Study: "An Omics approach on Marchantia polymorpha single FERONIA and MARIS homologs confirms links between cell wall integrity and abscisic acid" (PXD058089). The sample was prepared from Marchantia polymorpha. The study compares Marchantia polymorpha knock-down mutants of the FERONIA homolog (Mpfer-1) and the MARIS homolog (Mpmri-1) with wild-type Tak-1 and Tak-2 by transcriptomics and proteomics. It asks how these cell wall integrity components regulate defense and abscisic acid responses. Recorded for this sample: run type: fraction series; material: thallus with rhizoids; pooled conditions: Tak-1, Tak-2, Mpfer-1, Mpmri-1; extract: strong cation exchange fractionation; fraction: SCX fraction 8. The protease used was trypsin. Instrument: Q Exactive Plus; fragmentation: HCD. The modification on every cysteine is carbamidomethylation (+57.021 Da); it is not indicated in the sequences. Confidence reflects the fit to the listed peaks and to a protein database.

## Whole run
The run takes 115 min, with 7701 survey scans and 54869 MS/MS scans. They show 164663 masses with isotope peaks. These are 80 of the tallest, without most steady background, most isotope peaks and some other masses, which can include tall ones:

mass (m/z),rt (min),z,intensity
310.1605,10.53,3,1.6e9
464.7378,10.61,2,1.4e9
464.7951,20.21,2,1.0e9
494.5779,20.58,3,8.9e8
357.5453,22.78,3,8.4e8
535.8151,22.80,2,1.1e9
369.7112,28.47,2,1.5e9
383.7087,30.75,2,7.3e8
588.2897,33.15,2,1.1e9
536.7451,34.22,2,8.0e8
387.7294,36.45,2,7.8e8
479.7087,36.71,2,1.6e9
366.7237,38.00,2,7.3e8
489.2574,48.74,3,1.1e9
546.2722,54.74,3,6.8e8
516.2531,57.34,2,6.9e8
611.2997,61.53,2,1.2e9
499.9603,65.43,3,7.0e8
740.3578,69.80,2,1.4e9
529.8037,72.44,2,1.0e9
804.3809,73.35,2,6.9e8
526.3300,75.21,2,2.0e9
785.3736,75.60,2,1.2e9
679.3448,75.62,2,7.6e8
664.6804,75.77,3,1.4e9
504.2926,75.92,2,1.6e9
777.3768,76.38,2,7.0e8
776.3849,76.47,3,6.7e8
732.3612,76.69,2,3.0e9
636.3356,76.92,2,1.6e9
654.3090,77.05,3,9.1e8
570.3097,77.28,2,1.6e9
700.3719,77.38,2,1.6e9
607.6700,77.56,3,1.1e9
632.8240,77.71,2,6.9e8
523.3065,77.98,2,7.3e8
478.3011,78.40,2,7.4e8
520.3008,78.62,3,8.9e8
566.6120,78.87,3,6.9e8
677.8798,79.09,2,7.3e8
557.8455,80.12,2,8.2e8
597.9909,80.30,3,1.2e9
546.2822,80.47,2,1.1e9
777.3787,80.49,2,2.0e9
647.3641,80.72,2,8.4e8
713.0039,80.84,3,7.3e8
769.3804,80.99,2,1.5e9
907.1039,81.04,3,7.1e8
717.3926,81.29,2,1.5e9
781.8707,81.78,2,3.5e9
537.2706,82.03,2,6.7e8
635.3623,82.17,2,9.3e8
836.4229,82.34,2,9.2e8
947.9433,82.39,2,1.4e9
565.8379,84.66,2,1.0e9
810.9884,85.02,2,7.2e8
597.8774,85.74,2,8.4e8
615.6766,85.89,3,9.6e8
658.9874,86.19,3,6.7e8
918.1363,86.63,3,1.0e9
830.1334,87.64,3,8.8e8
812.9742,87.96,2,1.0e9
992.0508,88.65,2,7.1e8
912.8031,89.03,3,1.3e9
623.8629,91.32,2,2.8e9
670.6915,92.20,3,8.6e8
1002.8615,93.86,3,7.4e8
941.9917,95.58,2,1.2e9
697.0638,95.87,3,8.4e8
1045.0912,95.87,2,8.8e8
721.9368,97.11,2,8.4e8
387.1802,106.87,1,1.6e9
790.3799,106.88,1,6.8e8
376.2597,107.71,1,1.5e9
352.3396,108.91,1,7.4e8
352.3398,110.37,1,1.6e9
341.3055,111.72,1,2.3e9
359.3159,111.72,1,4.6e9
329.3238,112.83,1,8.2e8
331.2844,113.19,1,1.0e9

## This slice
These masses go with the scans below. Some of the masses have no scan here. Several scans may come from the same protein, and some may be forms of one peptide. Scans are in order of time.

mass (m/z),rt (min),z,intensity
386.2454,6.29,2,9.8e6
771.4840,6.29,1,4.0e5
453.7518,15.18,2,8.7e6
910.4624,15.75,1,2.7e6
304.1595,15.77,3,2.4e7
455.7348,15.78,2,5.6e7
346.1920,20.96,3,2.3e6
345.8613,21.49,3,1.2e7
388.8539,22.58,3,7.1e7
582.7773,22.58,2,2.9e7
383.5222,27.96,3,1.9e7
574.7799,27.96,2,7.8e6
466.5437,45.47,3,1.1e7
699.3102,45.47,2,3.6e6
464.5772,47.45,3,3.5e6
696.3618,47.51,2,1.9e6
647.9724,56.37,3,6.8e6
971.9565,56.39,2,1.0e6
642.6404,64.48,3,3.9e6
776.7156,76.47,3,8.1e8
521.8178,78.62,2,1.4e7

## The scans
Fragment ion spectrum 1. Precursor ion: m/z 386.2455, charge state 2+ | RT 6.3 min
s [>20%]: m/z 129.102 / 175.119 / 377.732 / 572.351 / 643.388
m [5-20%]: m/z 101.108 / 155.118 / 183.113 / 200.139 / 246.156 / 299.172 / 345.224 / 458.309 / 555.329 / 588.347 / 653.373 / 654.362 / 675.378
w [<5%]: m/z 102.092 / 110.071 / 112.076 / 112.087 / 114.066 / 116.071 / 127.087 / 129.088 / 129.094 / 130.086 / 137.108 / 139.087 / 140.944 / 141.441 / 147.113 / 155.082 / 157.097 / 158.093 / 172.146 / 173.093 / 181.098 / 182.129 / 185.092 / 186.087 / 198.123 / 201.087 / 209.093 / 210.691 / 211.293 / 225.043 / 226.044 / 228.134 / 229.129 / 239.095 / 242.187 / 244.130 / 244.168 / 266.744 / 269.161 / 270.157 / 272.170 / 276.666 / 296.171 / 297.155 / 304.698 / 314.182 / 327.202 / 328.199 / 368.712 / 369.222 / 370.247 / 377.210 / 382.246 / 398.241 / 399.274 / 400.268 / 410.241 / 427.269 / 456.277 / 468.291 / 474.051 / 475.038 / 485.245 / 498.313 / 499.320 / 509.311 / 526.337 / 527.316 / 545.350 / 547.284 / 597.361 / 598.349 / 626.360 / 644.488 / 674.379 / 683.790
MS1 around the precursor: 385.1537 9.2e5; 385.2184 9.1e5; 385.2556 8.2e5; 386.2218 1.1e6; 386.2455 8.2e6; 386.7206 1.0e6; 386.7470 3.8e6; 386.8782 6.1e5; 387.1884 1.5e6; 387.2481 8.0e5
Ranking:
* KANLVAR 99%
Protein: Large ribosomal subunit protein uL18 C-terminal eukaryotes domain-containing protein (AXG93_406s1560, A0A176VBC0)
Explained peaks: a1 (101.108), Imm-R-17 (112.087), y1-17 (158.093), a2 (172.146), y1 (175.119), b2-18 (182.129), b2-17 (183.113), internal-AN (186.087), b2 (200.139), internal-NL (228.134), y2-17 (229.129), y2 (246.156), b3-18 (296.171), b3-17 (297.155), internal-ANL (299.172), b3 (314.182), internal-NLV (327.202), y3-17 (328.199), y3 (345.224), precursor-17^2+ (377.732), internal-ANLV (398.241), a4 (399.274), b4-17 (410.241), b4 (427.269), y4 (458.309), b5-17 (509.311), b5 (526.337), y5-17 (555.329), y5 (572.351), y6-17 (626.360), y6 (643.388)

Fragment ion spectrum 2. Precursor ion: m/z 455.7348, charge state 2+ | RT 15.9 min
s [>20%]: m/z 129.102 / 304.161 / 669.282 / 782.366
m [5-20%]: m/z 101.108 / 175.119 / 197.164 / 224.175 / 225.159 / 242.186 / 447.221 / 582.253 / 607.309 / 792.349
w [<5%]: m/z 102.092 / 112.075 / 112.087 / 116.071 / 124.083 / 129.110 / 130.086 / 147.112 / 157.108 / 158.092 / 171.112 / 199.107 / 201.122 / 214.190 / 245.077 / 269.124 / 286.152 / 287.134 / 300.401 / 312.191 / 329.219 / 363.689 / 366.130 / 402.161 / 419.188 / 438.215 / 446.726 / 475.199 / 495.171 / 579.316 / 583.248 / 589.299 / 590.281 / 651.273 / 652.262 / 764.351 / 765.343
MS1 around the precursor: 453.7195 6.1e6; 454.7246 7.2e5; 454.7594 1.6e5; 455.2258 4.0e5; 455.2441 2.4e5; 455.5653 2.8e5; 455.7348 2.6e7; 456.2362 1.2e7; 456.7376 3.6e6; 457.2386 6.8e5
Ranking:
* KLSYDER 99%
Protein: Large ribosomal subunit protein uL18 C-terminal eukaryotes domain-containing protein (AXG93_406s1560, A0A176VBC0)
Explained peaks: a1 (101.108), Imm-R-17 (112.087), y1-18 (157.108), y1-17 (158.092), y1 (175.119), internal-LS (201.122), a2 (214.190), b2-18 (224.175), b2-17 (225.159), b2 (242.186), internal-DE (245.077), y2-18 (286.152), y2-17 (287.134), y2 (304.161), b3-17 (312.191), b3 (329.219), internal-SYD (366.130), y3-17 (402.161), y3 (419.188), precursor-18^2+ (446.726), precursor-17^2+ (447.221), internal-SYDE (495.171), a5 (579.316), y4 (582.253), b5-18 (589.299), b5-17 (590.281), b5 (607.309), y5-18 (651.273), y5-17 (652.262), y5 (669.282), y6-18 (764.351), y6-17 (765.343), y6 (782.366)

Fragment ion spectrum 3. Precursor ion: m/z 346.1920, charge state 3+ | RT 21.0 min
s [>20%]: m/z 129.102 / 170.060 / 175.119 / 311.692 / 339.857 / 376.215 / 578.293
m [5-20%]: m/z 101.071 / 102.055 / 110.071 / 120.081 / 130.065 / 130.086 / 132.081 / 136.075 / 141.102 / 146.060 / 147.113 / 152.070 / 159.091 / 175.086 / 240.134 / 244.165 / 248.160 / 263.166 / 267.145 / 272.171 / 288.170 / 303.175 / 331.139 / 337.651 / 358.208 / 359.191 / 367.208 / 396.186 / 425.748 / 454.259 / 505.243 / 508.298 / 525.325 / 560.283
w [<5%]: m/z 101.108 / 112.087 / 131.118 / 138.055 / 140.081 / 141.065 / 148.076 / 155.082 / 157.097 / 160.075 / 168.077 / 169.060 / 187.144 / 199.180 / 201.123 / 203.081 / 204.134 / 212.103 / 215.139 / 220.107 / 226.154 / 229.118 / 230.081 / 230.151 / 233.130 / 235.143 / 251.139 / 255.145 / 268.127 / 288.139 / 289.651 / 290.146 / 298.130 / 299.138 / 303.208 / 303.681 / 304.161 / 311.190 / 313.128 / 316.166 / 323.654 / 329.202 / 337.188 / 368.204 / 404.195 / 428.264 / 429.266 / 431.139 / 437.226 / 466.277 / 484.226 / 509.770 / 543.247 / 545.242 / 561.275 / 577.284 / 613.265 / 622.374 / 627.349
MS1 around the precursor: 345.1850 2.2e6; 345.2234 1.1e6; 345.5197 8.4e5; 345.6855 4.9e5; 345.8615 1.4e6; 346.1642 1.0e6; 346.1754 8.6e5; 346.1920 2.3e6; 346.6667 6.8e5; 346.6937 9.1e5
Ranking:
* QGVEPPRPR with an M+1 precursor 90%
Protein: Uncharacterized protein (AXG93_1838s1170, A0A176WFB2)
Explained peaks: a1 (101.071), Imm-E (102.055), Imm-R-17 (112.087), b2-18 (168.077), b2-17 (169.060), y1 (175.119), y2-17 (255.145), y4^2+ (263.166), b3-18 (267.145), b3-17 (268.127), y2 (272.171), y5-17^2+ (303.175), y5^2+ (311.692), precursor-18^3+ (339.857), y6-18^2+ (367.208), y6^2+ (376.215), b4-18 (396.186), y7^2+ (425.748), y8^2+ (454.259), y4-17 (508.298), y4 (525.325), y5 (622.374)

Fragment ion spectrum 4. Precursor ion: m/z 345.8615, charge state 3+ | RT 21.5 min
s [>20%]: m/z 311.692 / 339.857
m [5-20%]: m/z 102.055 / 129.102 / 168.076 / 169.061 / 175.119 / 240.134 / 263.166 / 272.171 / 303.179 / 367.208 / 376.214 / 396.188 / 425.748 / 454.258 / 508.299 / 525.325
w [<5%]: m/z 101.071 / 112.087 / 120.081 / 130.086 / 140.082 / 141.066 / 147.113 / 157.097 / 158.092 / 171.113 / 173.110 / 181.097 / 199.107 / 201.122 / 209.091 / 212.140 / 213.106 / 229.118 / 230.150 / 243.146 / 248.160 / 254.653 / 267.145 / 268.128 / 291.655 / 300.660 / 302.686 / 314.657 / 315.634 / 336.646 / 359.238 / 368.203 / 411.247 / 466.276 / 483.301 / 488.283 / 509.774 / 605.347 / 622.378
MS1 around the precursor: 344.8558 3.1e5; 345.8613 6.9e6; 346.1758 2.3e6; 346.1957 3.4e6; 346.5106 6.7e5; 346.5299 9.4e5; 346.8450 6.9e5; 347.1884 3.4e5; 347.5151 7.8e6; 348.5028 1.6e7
Ranking:
* QGVEPPRPR 99%
Protein: Uncharacterized protein (AXG93_1838s1170, A0A176WFB2)
Explained peaks: a1 (101.071), Imm-E (102.055), Imm-R-17 (112.087), internal-GV-28 (129.102), internal-GV (157.097), a2 (158.092), b2-18 (168.076), b2-17 (169.061), y1 (175.119), internal-VE-28 (201.122), internal-VE (229.118), y4-17^2+ (254.653), y4^2+ (263.166), b3-18 (267.145), b3-17 (268.128), y2 (272.171), y5-17^2+ (303.179), y5^2+ (311.692), precursor-18^3+ (339.857), y6-18^2+ (367.208), y6^2+ (376.214), b4-18 (396.188), y3-17 (411.247), y7^2+ (425.748), y8^2+ (454.258), y4-17 (508.299), y4 (525.325), y5-17 (605.347), y5 (622.378)

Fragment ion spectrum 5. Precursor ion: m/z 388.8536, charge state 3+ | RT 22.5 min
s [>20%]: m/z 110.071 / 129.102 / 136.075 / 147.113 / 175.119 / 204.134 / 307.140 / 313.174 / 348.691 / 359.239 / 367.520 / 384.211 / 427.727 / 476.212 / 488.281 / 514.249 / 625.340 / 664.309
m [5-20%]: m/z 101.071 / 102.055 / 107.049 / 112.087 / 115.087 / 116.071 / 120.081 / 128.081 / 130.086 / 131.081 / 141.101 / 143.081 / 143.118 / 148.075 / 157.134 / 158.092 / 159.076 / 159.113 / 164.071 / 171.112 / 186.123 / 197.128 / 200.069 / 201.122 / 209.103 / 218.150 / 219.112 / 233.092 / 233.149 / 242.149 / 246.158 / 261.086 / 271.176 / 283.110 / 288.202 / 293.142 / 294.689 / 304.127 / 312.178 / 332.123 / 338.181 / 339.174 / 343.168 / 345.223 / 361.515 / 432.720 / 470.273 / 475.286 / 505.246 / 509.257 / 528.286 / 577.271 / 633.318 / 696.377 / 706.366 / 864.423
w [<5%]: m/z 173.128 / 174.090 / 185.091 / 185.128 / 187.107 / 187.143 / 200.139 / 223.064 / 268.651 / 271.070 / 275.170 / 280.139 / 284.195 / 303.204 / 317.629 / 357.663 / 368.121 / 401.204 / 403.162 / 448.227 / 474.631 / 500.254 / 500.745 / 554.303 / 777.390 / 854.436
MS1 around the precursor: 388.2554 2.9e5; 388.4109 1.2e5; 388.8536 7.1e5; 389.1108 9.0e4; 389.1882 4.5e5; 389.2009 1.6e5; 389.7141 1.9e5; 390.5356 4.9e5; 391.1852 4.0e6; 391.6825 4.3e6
Ranking:
* M[Oxidation]YSAAHEAIR 99%
Protein: Large ribosomal subunit protein uL18 C-terminal eukaryotes domain-containing protein (AXG93_406s1560, A0A176VBC0)
Explained peaks: Imm-E (102.055), Imm-H (110.071), Imm-R-17 (112.087), internal-AA-28 (115.087), internal-SA-28 (131.081), Imm-Y (136.075), internal-AA (143.081), internal-AI-28 (157.134), y1-17 (158.092), internal-SA (159.076), y1 (175.119), internal-AI (185.128), internal-AH (209.103), y2-17 (271.176), internal-AAH (280.139), a2 (283.110), y2 (288.202), y5^2+ (313.174), y6^2+ (348.691), y3 (359.239), precursor-64^3+ (367.520), y7^2+ (384.211), y8^2+ (427.727), y4-18 (470.273), b5-64 (476.212), y4 (488.281), y9-18^2+ (500.254), y9-17^2+ (500.745), y9^2+ (509.257), y5 (625.340), y6 (696.377)

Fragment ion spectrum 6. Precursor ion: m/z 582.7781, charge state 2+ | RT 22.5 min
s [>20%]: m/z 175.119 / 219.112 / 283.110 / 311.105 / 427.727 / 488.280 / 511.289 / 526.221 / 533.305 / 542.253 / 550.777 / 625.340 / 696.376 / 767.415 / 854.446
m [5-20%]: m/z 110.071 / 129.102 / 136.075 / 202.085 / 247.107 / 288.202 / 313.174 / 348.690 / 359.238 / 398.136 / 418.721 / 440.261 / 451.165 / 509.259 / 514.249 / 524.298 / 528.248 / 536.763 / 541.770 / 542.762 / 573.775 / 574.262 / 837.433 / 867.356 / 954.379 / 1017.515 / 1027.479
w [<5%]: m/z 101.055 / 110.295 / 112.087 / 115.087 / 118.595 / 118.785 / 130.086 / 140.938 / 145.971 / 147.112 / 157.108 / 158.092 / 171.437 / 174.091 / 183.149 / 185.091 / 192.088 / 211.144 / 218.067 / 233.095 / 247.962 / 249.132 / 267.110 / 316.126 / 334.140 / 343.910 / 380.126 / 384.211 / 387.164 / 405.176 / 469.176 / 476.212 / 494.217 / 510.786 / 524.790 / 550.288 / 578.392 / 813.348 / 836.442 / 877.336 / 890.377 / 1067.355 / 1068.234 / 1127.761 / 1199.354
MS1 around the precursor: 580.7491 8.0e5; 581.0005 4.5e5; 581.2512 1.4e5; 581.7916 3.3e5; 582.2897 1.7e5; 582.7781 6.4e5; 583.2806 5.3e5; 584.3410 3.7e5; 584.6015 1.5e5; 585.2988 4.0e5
Same neutral mass as scan 5, at another charge and at about the same time. Recurring here: scan 5's y4, y5, y5^2+, y6, y6^2+, y7^2+, y8^2+ and y9^2+.
Ranking:
* M[Oxidation]YSAAHEAIR 99%
Protein: Large ribosomal subunit protein uL18 C-terminal eukaryotes domain-containing protein (AXG93_406s1560, A0A176VBC0)
Explained peaks: Imm-H (110.071), Imm-R-17 (112.087), Imm-Y (136.075), y1-18 (157.108), y1-17 (158.092), y1 (175.119), b2-64 (247.107), internal-HE (267.110), a2 (283.110), y2 (288.202), b2 (311.105), y5^2+ (313.174), b3-64 (334.140), y6^2+ (348.690), y3 (359.238), b3-18 (380.126), y7^2+ (384.211), b3 (398.136), b4-64 (405.176), y8-18^2+ (418.721), y8^2+ (427.727), b4-18 (451.165), b4 (469.176), b5-64 (476.212), y4 (488.280), y9^2+ (509.259), precursor-64^2+ (550.777), precursor-18^2+ (573.775), precursor-17^2+ (574.262), y5 (625.340), y6 (696.376), y7 (767.415), b8-64 (813.348), y8-18 (836.442), y8 (854.446), y9 (1017.515)

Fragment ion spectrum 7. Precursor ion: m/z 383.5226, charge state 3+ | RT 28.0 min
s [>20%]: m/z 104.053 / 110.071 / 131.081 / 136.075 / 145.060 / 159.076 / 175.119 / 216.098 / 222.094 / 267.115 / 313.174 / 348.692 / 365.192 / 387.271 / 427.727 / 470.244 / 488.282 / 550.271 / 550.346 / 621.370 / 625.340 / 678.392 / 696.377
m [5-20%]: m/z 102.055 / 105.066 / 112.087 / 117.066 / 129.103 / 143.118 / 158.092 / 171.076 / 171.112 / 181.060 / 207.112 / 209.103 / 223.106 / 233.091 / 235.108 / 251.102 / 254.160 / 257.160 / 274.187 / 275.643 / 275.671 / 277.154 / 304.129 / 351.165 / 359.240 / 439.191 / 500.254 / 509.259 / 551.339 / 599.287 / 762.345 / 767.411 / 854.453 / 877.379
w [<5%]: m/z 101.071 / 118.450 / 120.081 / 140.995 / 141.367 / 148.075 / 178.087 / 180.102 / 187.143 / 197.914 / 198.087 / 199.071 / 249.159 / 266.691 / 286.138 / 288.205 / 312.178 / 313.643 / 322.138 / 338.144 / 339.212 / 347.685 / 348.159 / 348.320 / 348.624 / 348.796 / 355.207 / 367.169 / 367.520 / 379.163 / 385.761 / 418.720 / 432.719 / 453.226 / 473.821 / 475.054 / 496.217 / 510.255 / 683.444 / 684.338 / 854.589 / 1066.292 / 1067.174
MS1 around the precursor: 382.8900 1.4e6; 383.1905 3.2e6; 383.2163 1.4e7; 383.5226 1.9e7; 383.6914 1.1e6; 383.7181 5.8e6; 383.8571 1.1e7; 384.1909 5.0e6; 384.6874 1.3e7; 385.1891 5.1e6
Against scan 5, this peptide measures about 15.99 Da lighter. Shared peaks include scan 5's y3, y4, y5, y5^2+, y6, y6^2+, y8^2+ and y9^2+.
Ranking:
* MYSAAHEAIR 99%
Protein: Large ribosomal subunit protein uL18 C-terminal eukaryotes domain-containing protein (AXG93_406s1560, A0A176VBC0)
Explained peaks: Imm-E (102.055), Imm-M (104.053), Imm-H (110.071), Imm-R-17 (112.087), internal-SA-28 (131.081), Imm-Y (136.075), y1-17 (158.092), internal-SA (159.076), y1 (175.119), internal-AH (209.103), internal-YS-28 (223.106), internal-YS-18 (233.091), internal-YS (251.102), a2 (267.115), y2 (288.205), y5^2+ (313.174), b6-18^2+ (322.138), internal-AHE (338.144), y6^2+ (348.692), y3 (359.240), internal-SAAH (367.169), y8-18^2+ (418.720), y8^2+ (427.727), y4 (488.282), y9-18^2+ (500.254), y9^2+ (509.259), y5 (625.340), y6 (696.377), y7 (767.411), y8 (854.453)

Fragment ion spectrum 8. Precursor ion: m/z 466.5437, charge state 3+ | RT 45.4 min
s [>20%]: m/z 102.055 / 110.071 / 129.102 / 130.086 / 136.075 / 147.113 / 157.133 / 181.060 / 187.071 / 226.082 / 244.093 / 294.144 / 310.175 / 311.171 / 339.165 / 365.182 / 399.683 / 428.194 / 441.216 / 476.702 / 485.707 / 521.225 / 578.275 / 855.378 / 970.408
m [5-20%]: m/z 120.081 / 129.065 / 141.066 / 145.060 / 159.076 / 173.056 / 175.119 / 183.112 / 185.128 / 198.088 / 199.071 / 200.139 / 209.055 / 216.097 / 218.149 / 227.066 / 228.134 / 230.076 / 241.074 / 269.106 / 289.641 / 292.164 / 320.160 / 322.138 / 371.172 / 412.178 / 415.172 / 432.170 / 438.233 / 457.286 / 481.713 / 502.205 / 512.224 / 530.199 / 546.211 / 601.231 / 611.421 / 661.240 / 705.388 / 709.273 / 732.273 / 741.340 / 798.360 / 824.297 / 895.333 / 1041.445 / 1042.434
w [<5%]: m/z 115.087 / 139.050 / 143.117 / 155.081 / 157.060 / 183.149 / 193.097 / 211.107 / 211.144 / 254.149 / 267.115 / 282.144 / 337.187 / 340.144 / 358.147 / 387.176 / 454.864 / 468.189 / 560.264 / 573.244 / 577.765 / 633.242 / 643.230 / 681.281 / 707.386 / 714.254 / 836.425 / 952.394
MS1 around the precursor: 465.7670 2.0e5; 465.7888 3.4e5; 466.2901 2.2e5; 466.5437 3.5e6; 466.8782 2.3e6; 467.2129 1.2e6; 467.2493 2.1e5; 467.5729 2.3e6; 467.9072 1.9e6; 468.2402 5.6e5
Ranking:
* ENLADGGYHMYK 99%
Protein: Uncharacterized protein (AXG93_1838s1170, A0A176WFB2)
Explained peaks: a1 (102.055), Imm-H (110.071), y1-18 (129.102), y1-17 (130.086), Imm-Y (136.075), internal-DG-28 (145.060), y1 (147.113), internal-LA-28 (157.133), internal-AD-28 (159.076), internal-DG (173.056), internal-LA (185.128), internal-AD (187.071), internal-NL-28 (200.139), a2 (216.097), b2-18 (226.082), b2-17 (227.066), internal-NL (228.134), internal-DGG (230.076), b2 (244.093), internal-HM (269.106), y4^2+ (289.641), y2-18 (292.164), y2 (310.175), b3-18 (339.165), y5^2+ (371.172), y6^2+ (399.683), internal-GGYH (415.172), y7^2+ (428.194), internal-YHM (432.170), y3 (441.216), y8-18^2+ (476.702), y8^2+ (485.707), y9-18^2+ (512.224), y9^2+ (521.225), y4-18 (560.264), y10^2+ (577.765), y4 (578.275), y5 (741.340), y6 (798.360), y7 (855.378), y8-18 (952.394), y8 (970.408), y9 (1041.445)

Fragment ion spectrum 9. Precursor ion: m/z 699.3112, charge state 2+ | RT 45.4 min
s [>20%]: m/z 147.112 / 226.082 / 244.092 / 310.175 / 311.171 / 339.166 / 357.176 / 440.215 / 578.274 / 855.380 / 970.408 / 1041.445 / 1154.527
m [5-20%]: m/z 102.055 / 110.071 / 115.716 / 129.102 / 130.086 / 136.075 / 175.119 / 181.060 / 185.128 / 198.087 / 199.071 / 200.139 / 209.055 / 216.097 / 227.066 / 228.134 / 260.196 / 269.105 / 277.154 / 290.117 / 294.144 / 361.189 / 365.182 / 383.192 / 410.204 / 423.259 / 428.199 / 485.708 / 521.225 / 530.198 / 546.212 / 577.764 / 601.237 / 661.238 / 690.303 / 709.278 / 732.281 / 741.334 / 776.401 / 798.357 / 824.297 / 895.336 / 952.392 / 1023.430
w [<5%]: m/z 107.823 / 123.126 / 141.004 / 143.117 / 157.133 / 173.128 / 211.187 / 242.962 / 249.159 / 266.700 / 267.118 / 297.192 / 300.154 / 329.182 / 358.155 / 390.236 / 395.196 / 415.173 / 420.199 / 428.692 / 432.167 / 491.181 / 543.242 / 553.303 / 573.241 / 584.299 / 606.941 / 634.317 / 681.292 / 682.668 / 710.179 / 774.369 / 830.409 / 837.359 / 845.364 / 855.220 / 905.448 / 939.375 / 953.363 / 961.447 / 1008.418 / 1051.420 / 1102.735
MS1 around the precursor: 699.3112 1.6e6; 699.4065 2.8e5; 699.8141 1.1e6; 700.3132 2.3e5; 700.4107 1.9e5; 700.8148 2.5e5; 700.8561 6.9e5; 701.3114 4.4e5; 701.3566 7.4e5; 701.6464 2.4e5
The same neutral mass as scan 8, at another charge and at about the same time. Recurring here: that scan's y6, y7, y7^2+, y8, y8^2+, y9, y9^2+ and y10^2+.
Ranking:
* ENLADGGYHMYK 99%
Protein: Uncharacterized protein (AXG93_1838s1170, A0A176WFB2)
Explained peaks: a1 (102.055), Imm-H (110.071), y1-18 (129.102), y1-17 (130.086), Imm-Y (136.075), y1 (147.112), internal-LA-28 (157.133), internal-LA (185.128), internal-NL-28 (200.139), a2 (216.097), b2-18 (226.082), b2-17 (227.066), internal-NL (228.134), b2 (244.092), internal-HM (269.105), internal-LAD (300.154), y2 (310.175), a3 (329.182), b3-18 (339.166), b3 (357.176), b4-18 (410.204), internal-GGYH (415.173), y7^2+ (428.199), internal-YHM (432.167), y8^2+ (485.708), y9^2+ (521.225), b5 (543.242), y10^2+ (577.764), y4 (578.274), precursor-18^2+ (690.303), y5 (741.334), y6 (798.357), y7 (855.380), y8-18 (952.392), y8 (970.408), y9-18 (1023.430), y9 (1041.445), y10 (1154.527)

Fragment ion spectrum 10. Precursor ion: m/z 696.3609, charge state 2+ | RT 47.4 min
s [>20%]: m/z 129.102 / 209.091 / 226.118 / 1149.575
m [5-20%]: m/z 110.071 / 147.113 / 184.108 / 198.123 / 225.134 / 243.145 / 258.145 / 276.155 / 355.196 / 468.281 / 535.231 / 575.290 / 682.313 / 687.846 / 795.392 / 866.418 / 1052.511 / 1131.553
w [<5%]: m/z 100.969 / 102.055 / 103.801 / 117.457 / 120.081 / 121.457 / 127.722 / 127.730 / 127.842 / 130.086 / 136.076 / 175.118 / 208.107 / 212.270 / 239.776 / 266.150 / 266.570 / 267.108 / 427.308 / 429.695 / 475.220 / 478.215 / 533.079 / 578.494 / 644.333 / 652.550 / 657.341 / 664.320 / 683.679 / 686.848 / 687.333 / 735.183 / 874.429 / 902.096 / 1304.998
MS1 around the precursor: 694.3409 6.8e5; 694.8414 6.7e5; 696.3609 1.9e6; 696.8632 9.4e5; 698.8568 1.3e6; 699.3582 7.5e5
Ranking:
* NKPSVAIFGSDEK 99%
Protein: Uncharacterized protein (AXG93_1838s1170, A0A176WFB2)
Explained peaks: Imm-E (102.055), Imm-F (120.081), y1-18 (129.102), y1-17 (130.086), y1 (147.113), b2-18 (225.134), b2-17 (226.118), b2 (243.145), y2-18 (258.145), y2 (276.155), internal-PSVA (355.196), internal-PSVAI (468.281), y4 (478.215), y5 (535.231), y11^2+ (575.290), y6 (682.313), precursor-17^2+ (687.846), y7 (795.392), y8 (866.418), y10 (1052.511), y11-18 (1131.553), y11 (1149.575)

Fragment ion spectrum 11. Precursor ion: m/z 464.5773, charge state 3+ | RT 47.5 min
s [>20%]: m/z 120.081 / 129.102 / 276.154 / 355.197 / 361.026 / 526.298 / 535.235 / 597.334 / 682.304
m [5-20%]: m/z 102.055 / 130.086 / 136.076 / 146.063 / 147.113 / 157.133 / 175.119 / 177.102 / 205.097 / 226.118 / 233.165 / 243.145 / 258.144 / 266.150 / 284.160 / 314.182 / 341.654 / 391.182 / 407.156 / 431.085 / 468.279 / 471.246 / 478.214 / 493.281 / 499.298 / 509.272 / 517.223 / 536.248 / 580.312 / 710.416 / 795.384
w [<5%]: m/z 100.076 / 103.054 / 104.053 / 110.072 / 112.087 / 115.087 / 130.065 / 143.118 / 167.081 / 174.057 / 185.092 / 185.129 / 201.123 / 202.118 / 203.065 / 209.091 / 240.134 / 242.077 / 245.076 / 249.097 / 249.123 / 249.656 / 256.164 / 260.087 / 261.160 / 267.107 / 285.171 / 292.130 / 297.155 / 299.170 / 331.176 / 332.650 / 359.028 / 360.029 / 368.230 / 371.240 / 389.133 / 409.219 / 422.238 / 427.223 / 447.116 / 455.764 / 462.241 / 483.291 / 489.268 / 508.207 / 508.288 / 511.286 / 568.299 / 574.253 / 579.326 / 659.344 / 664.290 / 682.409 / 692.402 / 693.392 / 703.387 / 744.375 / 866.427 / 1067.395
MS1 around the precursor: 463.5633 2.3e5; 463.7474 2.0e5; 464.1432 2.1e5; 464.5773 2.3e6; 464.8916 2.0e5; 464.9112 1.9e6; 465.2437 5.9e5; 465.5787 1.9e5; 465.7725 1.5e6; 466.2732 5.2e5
Same neutral mass as scan 10, in a different charge state and at about the same time. Recurring here: that scan's b2, y1, y2, y4, y5, y6, y7 and y8.
Ranking:
* NKPSVAIFGSDEK 99%
Protein: Uncharacterized protein (AXG93_1838s1170, A0A176WFB2)
Explained peaks: Imm-E (102.055), Imm-F (120.081), y1-18 (129.102), y1-17 (130.086), y1 (147.113), internal-AI-28 (157.133), internal-PS-18 (167.081), internal-FG-28 (177.102), internal-PS (185.092), internal-AI (185.129), internal-SD (203.065), internal-FG (205.097), b2-17 (226.118), internal-IF-28 (233.165), internal-GSD-18 (242.077), b2 (243.145), internal-DE (245.076), y2-18 (258.144), internal-GSD (260.087), internal-IF (261.160), internal-PSV-18 (266.150), y2 (276.154), internal-PSV (284.160), internal-FGS (292.130), b6^2+ (299.170), y6-18^2+ (332.650), y6^2+ (341.654), internal-PSVA (355.197), internal-GSDE (389.133), y3 (391.182), internal-FGSD (407.156), b4-18 (409.219), internal-PSVAI (468.279), y4 (478.214), b5-18 (508.288), b5-17 (509.272), y5-18 (517.223), b5 (526.298), y5 (535.235), b6-18 (579.326), b6-17 (580.312), b6 (597.334), y6-18 (664.290), y6 (682.304), b7-18 (692.402), b7-17 (693.392), b7 (710.416), y7 (795.384), y8 (866.427)

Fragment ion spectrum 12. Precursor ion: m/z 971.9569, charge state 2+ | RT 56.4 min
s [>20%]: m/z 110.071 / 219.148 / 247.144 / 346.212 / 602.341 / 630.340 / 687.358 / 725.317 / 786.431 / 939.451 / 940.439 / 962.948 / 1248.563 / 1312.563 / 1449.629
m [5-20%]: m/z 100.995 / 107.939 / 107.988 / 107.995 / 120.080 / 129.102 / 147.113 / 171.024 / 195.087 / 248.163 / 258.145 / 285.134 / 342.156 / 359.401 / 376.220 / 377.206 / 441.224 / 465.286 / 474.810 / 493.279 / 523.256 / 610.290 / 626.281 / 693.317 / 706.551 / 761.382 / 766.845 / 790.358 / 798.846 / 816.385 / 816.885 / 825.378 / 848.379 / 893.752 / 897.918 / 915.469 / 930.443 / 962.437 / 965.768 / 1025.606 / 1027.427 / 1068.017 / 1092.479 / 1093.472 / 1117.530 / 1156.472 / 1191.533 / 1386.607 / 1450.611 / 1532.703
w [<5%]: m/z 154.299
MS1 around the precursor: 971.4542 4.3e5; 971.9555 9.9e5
Ranking:
* FVVFHGVESDSGASM[Oxidation]QTK with an M+1 precursor 99%
Protein: Uncharacterized protein (AXG93_1838s1170, A0A176WFB2)
Explained peaks: Imm-H (110.071), Imm-F (120.080), y1-18 (129.102), y1 (147.113), internal-HG (195.087), a2 (219.148), b2 (247.144), y2 (248.163), internal-FH (285.134), internal-FHG (342.156), b3 (346.212), y3 (376.220), internal-VFHG (441.224), a4 (465.286), b4 (493.279), y4 (523.256), a5 (602.341), y5 (610.290), b5 (630.340), b6 (687.358), y14-64^2+ (693.317), y14^2+ (725.317), y8-64 (761.382), b7 (786.431), y15^2+ (798.846), y16-64^2+ (816.385), y16-64^2+ iso1 (816.885), y8 (825.378), y16^2+ (848.379), y17^2+ (897.918), b8 (915.469), precursor-64^2+ (939.451), precursor-18^2+ (962.437), precursor-17^2+ (962.948), y10 (1027.427), y11-64 (1092.479), b10 (1117.530), y11 (1156.472), y13-64 (1248.563), y13 (1312.563), y14 (1449.629), y15-64 (1532.703)

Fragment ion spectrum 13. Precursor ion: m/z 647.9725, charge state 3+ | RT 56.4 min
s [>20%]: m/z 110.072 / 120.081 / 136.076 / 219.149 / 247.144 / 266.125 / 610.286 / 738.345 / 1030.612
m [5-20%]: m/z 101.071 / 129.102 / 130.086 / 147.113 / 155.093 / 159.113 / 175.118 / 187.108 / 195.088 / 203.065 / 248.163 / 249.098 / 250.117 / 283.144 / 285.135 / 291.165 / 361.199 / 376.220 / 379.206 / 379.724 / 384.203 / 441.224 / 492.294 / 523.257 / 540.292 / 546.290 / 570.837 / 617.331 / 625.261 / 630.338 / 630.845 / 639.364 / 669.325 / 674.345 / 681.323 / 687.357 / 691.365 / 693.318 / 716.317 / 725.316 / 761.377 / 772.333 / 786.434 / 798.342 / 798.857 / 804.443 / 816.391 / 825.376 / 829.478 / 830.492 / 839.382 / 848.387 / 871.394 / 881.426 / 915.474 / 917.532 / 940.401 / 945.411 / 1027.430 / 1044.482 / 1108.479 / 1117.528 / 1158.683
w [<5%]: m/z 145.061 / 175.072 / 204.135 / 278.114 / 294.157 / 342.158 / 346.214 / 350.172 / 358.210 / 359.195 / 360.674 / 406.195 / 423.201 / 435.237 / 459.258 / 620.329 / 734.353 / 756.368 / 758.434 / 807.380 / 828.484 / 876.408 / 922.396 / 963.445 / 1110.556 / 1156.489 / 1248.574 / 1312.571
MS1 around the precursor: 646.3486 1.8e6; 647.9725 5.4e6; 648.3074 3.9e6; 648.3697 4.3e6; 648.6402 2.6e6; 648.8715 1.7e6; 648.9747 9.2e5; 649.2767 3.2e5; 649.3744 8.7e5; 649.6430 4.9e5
Ranking:
* FVVFHGVESDSGASM[Oxidation]QTK 99%
Protein: Uncharacterized protein (AXG93_1838s1170, A0A176WFB2)
Explained peaks: Imm-Q (101.071), Imm-H (110.072), Imm-F (120.081), y1-18 (129.102), y1-17 (130.086), internal-SG (145.061), y1 (147.113), internal-SD-28 (175.072), internal-HG (195.088), internal-SD (203.065), a2 (219.149), b2 (247.144), y2 (248.163), internal-FH (285.135), internal-HGV (294.157), internal-FHG (342.158), b3 (346.214), y3-18 (358.210), y3-17 (359.195), y7-18^2+ (360.674), y3 (376.220), internal-VFH (384.203), internal-HGVE (423.201), internal-VFHG (441.224), y4-64 (459.258), y4 (523.257), y5-64 (546.290), y5 (610.286), b5 (630.338), y7-64 (674.345), y6 (681.323), b6 (687.357), y14-64^2+ (693.318), y14-18^2+ (716.317), y14^2+ (725.316), y7 (738.345), a7 (758.434), y8-64 (761.377), b7 (786.434), y15^2+ (798.857), y8-18 (807.380), y16-64^2+ (816.391), y8 (825.376), y16-18^2+ (839.382), y16^2+ (848.387), y9-64 (876.408), b8 (915.474), y9-18 (922.396), y9 (940.401), y10-64 (963.445), y10 (1027.430), b10 (1117.528), y11 (1156.489), y13-64 (1248.574), y13 (1312.571)

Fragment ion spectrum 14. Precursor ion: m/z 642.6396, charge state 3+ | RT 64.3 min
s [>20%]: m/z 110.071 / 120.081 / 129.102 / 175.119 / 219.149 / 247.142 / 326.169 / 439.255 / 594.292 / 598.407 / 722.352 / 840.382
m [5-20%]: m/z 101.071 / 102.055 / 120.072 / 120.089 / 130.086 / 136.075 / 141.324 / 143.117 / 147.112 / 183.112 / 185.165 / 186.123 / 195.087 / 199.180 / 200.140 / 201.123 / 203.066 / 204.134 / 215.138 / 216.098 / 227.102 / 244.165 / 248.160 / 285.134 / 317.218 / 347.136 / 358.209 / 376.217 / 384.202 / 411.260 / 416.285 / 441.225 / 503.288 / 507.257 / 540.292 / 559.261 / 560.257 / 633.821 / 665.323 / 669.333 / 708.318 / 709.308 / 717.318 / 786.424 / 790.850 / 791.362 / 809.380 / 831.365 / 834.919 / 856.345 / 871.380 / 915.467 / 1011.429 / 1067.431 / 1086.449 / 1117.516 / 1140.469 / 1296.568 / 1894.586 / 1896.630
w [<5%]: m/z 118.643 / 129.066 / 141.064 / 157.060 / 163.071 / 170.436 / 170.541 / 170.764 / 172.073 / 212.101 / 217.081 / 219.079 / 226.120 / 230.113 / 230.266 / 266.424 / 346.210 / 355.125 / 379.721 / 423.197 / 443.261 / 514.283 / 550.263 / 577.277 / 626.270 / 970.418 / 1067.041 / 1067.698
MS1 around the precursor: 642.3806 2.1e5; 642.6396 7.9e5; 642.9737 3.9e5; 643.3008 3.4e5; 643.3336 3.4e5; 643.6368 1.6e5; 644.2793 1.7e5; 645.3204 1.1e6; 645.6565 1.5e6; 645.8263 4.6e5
Compared with scan 13, the neutral mass is about 16.00 Da lighter. Shared peaks include that scan's b2, b3, b7, b8, b10, y1, y2 and y3. Moved by the same mass: scan 13's y4 to 507.257, y5 to 594.292, y6 to 665.323, y7 to 722.352, y8 to 809.380.
Ranking:
* FVVFHGVESDSGASMQTK 99%
Protein: Uncharacterized protein (AXG93_1838s1170, A0A176WFB2)
Explained peaks: Imm-Q (101.071), Imm-E (102.055), Imm-H (110.071), Imm-F (120.081), internal-GA (129.066), y1-18 (129.102), y1-17 (130.086), y1 (147.112), internal-HG (195.087), internal-SD (203.066), internal-QT-18 (212.101), internal-SGA (216.098), internal-ES (217.081), internal-SM (219.079), a2 (219.149), internal-QT (230.113), b2 (247.142), y2 (248.160), internal-FH (285.134), b3 (346.210), internal-SMQ (347.136), y3-18 (358.209), y3 (376.217), internal-VFH (384.202), internal-HGVE (423.197), internal-VFHG (441.225), y4 (507.257), b10-18^2+ (550.263), b10^2+ (559.261), y5 (594.292), y6 (665.323), y14-18^2+ (708.318), y14^2+ (717.318), y7 (722.352), b7 (786.424), y15^2+ (790.850), y8-18 (791.362), y8 (809.380), b16-17^2+ (831.365), y16^2+ (840.382), b8 (915.467), y10 (1011.429), b10 (1117.516), y11 (1140.469), y13 (1296.568)

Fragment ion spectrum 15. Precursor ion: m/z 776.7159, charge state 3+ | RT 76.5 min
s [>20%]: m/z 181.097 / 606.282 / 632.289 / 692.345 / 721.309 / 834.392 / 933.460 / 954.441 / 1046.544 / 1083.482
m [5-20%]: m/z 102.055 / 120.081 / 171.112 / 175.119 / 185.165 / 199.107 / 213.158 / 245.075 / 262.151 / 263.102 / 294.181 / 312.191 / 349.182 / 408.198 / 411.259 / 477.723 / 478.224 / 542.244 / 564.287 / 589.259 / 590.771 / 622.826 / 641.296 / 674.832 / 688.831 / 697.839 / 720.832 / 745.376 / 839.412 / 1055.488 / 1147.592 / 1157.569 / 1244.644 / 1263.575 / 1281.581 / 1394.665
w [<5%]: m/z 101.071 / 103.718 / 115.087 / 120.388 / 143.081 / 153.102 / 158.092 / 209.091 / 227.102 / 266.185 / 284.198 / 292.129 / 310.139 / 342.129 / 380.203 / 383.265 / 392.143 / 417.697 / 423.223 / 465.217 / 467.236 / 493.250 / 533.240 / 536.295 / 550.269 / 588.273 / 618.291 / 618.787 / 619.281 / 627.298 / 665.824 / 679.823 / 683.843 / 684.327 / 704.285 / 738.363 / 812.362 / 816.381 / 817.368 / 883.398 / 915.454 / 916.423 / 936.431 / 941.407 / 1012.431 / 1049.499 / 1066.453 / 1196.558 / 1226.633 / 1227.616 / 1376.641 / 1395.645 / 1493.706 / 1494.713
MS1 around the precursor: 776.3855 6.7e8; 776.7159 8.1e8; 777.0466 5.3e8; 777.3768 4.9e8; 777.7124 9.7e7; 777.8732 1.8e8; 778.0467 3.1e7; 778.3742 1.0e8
Ranking: unassigned

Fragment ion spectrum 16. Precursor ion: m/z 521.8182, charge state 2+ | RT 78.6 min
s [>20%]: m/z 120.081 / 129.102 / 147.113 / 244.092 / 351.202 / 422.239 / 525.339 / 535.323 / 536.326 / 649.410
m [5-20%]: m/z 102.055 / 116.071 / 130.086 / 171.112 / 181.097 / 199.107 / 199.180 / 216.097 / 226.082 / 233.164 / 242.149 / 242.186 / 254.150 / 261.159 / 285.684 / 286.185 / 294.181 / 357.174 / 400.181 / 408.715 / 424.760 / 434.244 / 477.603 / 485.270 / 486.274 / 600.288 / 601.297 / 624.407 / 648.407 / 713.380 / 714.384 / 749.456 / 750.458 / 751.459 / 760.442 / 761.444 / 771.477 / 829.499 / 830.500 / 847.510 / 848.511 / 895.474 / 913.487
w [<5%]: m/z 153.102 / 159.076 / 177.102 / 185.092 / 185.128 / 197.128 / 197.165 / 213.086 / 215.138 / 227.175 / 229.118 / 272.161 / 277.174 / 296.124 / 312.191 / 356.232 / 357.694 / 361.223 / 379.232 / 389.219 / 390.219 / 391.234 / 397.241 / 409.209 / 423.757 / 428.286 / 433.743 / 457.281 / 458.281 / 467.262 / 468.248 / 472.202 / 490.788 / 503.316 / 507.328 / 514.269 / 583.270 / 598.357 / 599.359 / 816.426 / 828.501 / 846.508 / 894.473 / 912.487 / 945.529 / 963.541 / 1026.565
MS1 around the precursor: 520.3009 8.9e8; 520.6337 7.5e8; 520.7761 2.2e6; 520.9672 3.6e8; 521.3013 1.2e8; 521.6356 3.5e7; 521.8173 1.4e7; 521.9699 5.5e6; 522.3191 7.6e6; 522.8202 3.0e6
Ranking:
* ASLFVPPLAK 99%
Protein: Uncharacterized protein (AXG93_1838s1170, A0A176WFB2)
Explained peaks: Imm-F (120.081), y1-18 (129.102), y1-17 (130.086), y1 (147.113), b2 (159.076), b3-18 (254.150), b3 (272.161), y4 (428.286), y5 (525.339), y6 (624.407), y7 (771.477)
Further peaks fit a co-eluting peptide: IKNEIDPTLIAGFK [z=3] - b2 (242.186), y2 (294.181), y3 (351.202), b3 (356.232), y4 (422.239), b4 (485.270), y5 (535.323), b5 (598.357), y6 (648.407), b6 (713.380), y7 (749.456), y8 (846.508)

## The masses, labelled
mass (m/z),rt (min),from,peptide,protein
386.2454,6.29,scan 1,KANLVAR,Large ribosomal subunit protein uL18 C-terminal eukaryotes domain-containing protein (A0A176VBC0)
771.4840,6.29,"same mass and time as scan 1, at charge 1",KANLVAR,Large ribosomal subunit protein uL18 C-terminal eukaryotes domain-containing protein (A0A176VBC0)
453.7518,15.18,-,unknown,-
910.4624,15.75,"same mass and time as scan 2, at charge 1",KLSYDER,Large ribosomal subunit protein uL18 C-terminal eukaryotes domain-containing protein (A0A176VBC0)
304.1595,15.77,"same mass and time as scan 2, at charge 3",KLSYDER,Large ribosomal subunit protein uL18 C-terminal eukaryotes domain-containing protein (A0A176VBC0)
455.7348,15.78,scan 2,KLSYDER,Large ribosomal subunit protein uL18 C-terminal eukaryotes domain-containing protein (A0A176VBC0)
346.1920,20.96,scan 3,QGVEPPRPR with an M+1 precursor,Uncharacterized protein (A0A176WFB2)
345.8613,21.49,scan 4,QGVEPPRPR,Uncharacterized protein (A0A176WFB2)
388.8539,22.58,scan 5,M[Oxidation]YSAAHEAIR,Large ribosomal subunit protein uL18 C-terminal eukaryotes domain-containing protein (A0A176VBC0)
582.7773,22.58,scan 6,M[Oxidation]YSAAHEAIR,Large ribosomal subunit protein uL18 C-terminal eukaryotes domain-containing protein (A0A176VBC0)
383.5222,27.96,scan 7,MYSAAHEAIR,Large ribosomal subunit protein uL18 C-terminal eukaryotes domain-containing protein (A0A176VBC0)
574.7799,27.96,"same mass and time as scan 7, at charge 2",MYSAAHEAIR,Large ribosomal subunit protein uL18 C-terminal eukaryotes domain-containing protein (A0A176VBC0)
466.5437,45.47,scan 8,ENLADGGYHMYK,Uncharacterized protein (A0A176WFB2)
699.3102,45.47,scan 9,ENLADGGYHMYK,Uncharacterized protein (A0A176WFB2)
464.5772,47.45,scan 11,NKPSVAIFGSDEK,Uncharacterized protein (A0A176WFB2)
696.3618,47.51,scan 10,NKPSVAIFGSDEK,Uncharacterized protein (A0A176WFB2)
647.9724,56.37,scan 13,FVVFHGVESDSGASM[Oxidation]QTK,Uncharacterized protein (A0A176WFB2)
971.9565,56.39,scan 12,FVVFHGVESDSGASM[Oxidation]QTK with an M+1 precursor,Uncharacterized protein (A0A176WFB2)
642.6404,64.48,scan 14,FVVFHGVESDSGASMQTK,Uncharacterized protein (A0A176WFB2)
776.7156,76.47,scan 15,unknown,-
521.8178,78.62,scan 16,ASLFVPPLAK,Uncharacterized protein (A0A176WFB2)

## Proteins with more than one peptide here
- Scans 1, 2, 5, 6 and 7: 3 peptides of Large ribosomal subunit protein uL18 C-terminal eukaryotes domain-containing protein (AXG93_406s1560, A0A176VBC0). These scans cover residues 262-271 and 294-307 of its 318 residues.
- Scans 3, 4, 8, 9, 10, 11, 12, 13, 14 and 16: 5 peptides of Uncharacterized protein (AXG93_1838s1170, A0A176WFB2). These scans cover residues 95-103, 267-278, 325-342 and 422-444 of its 480 residues.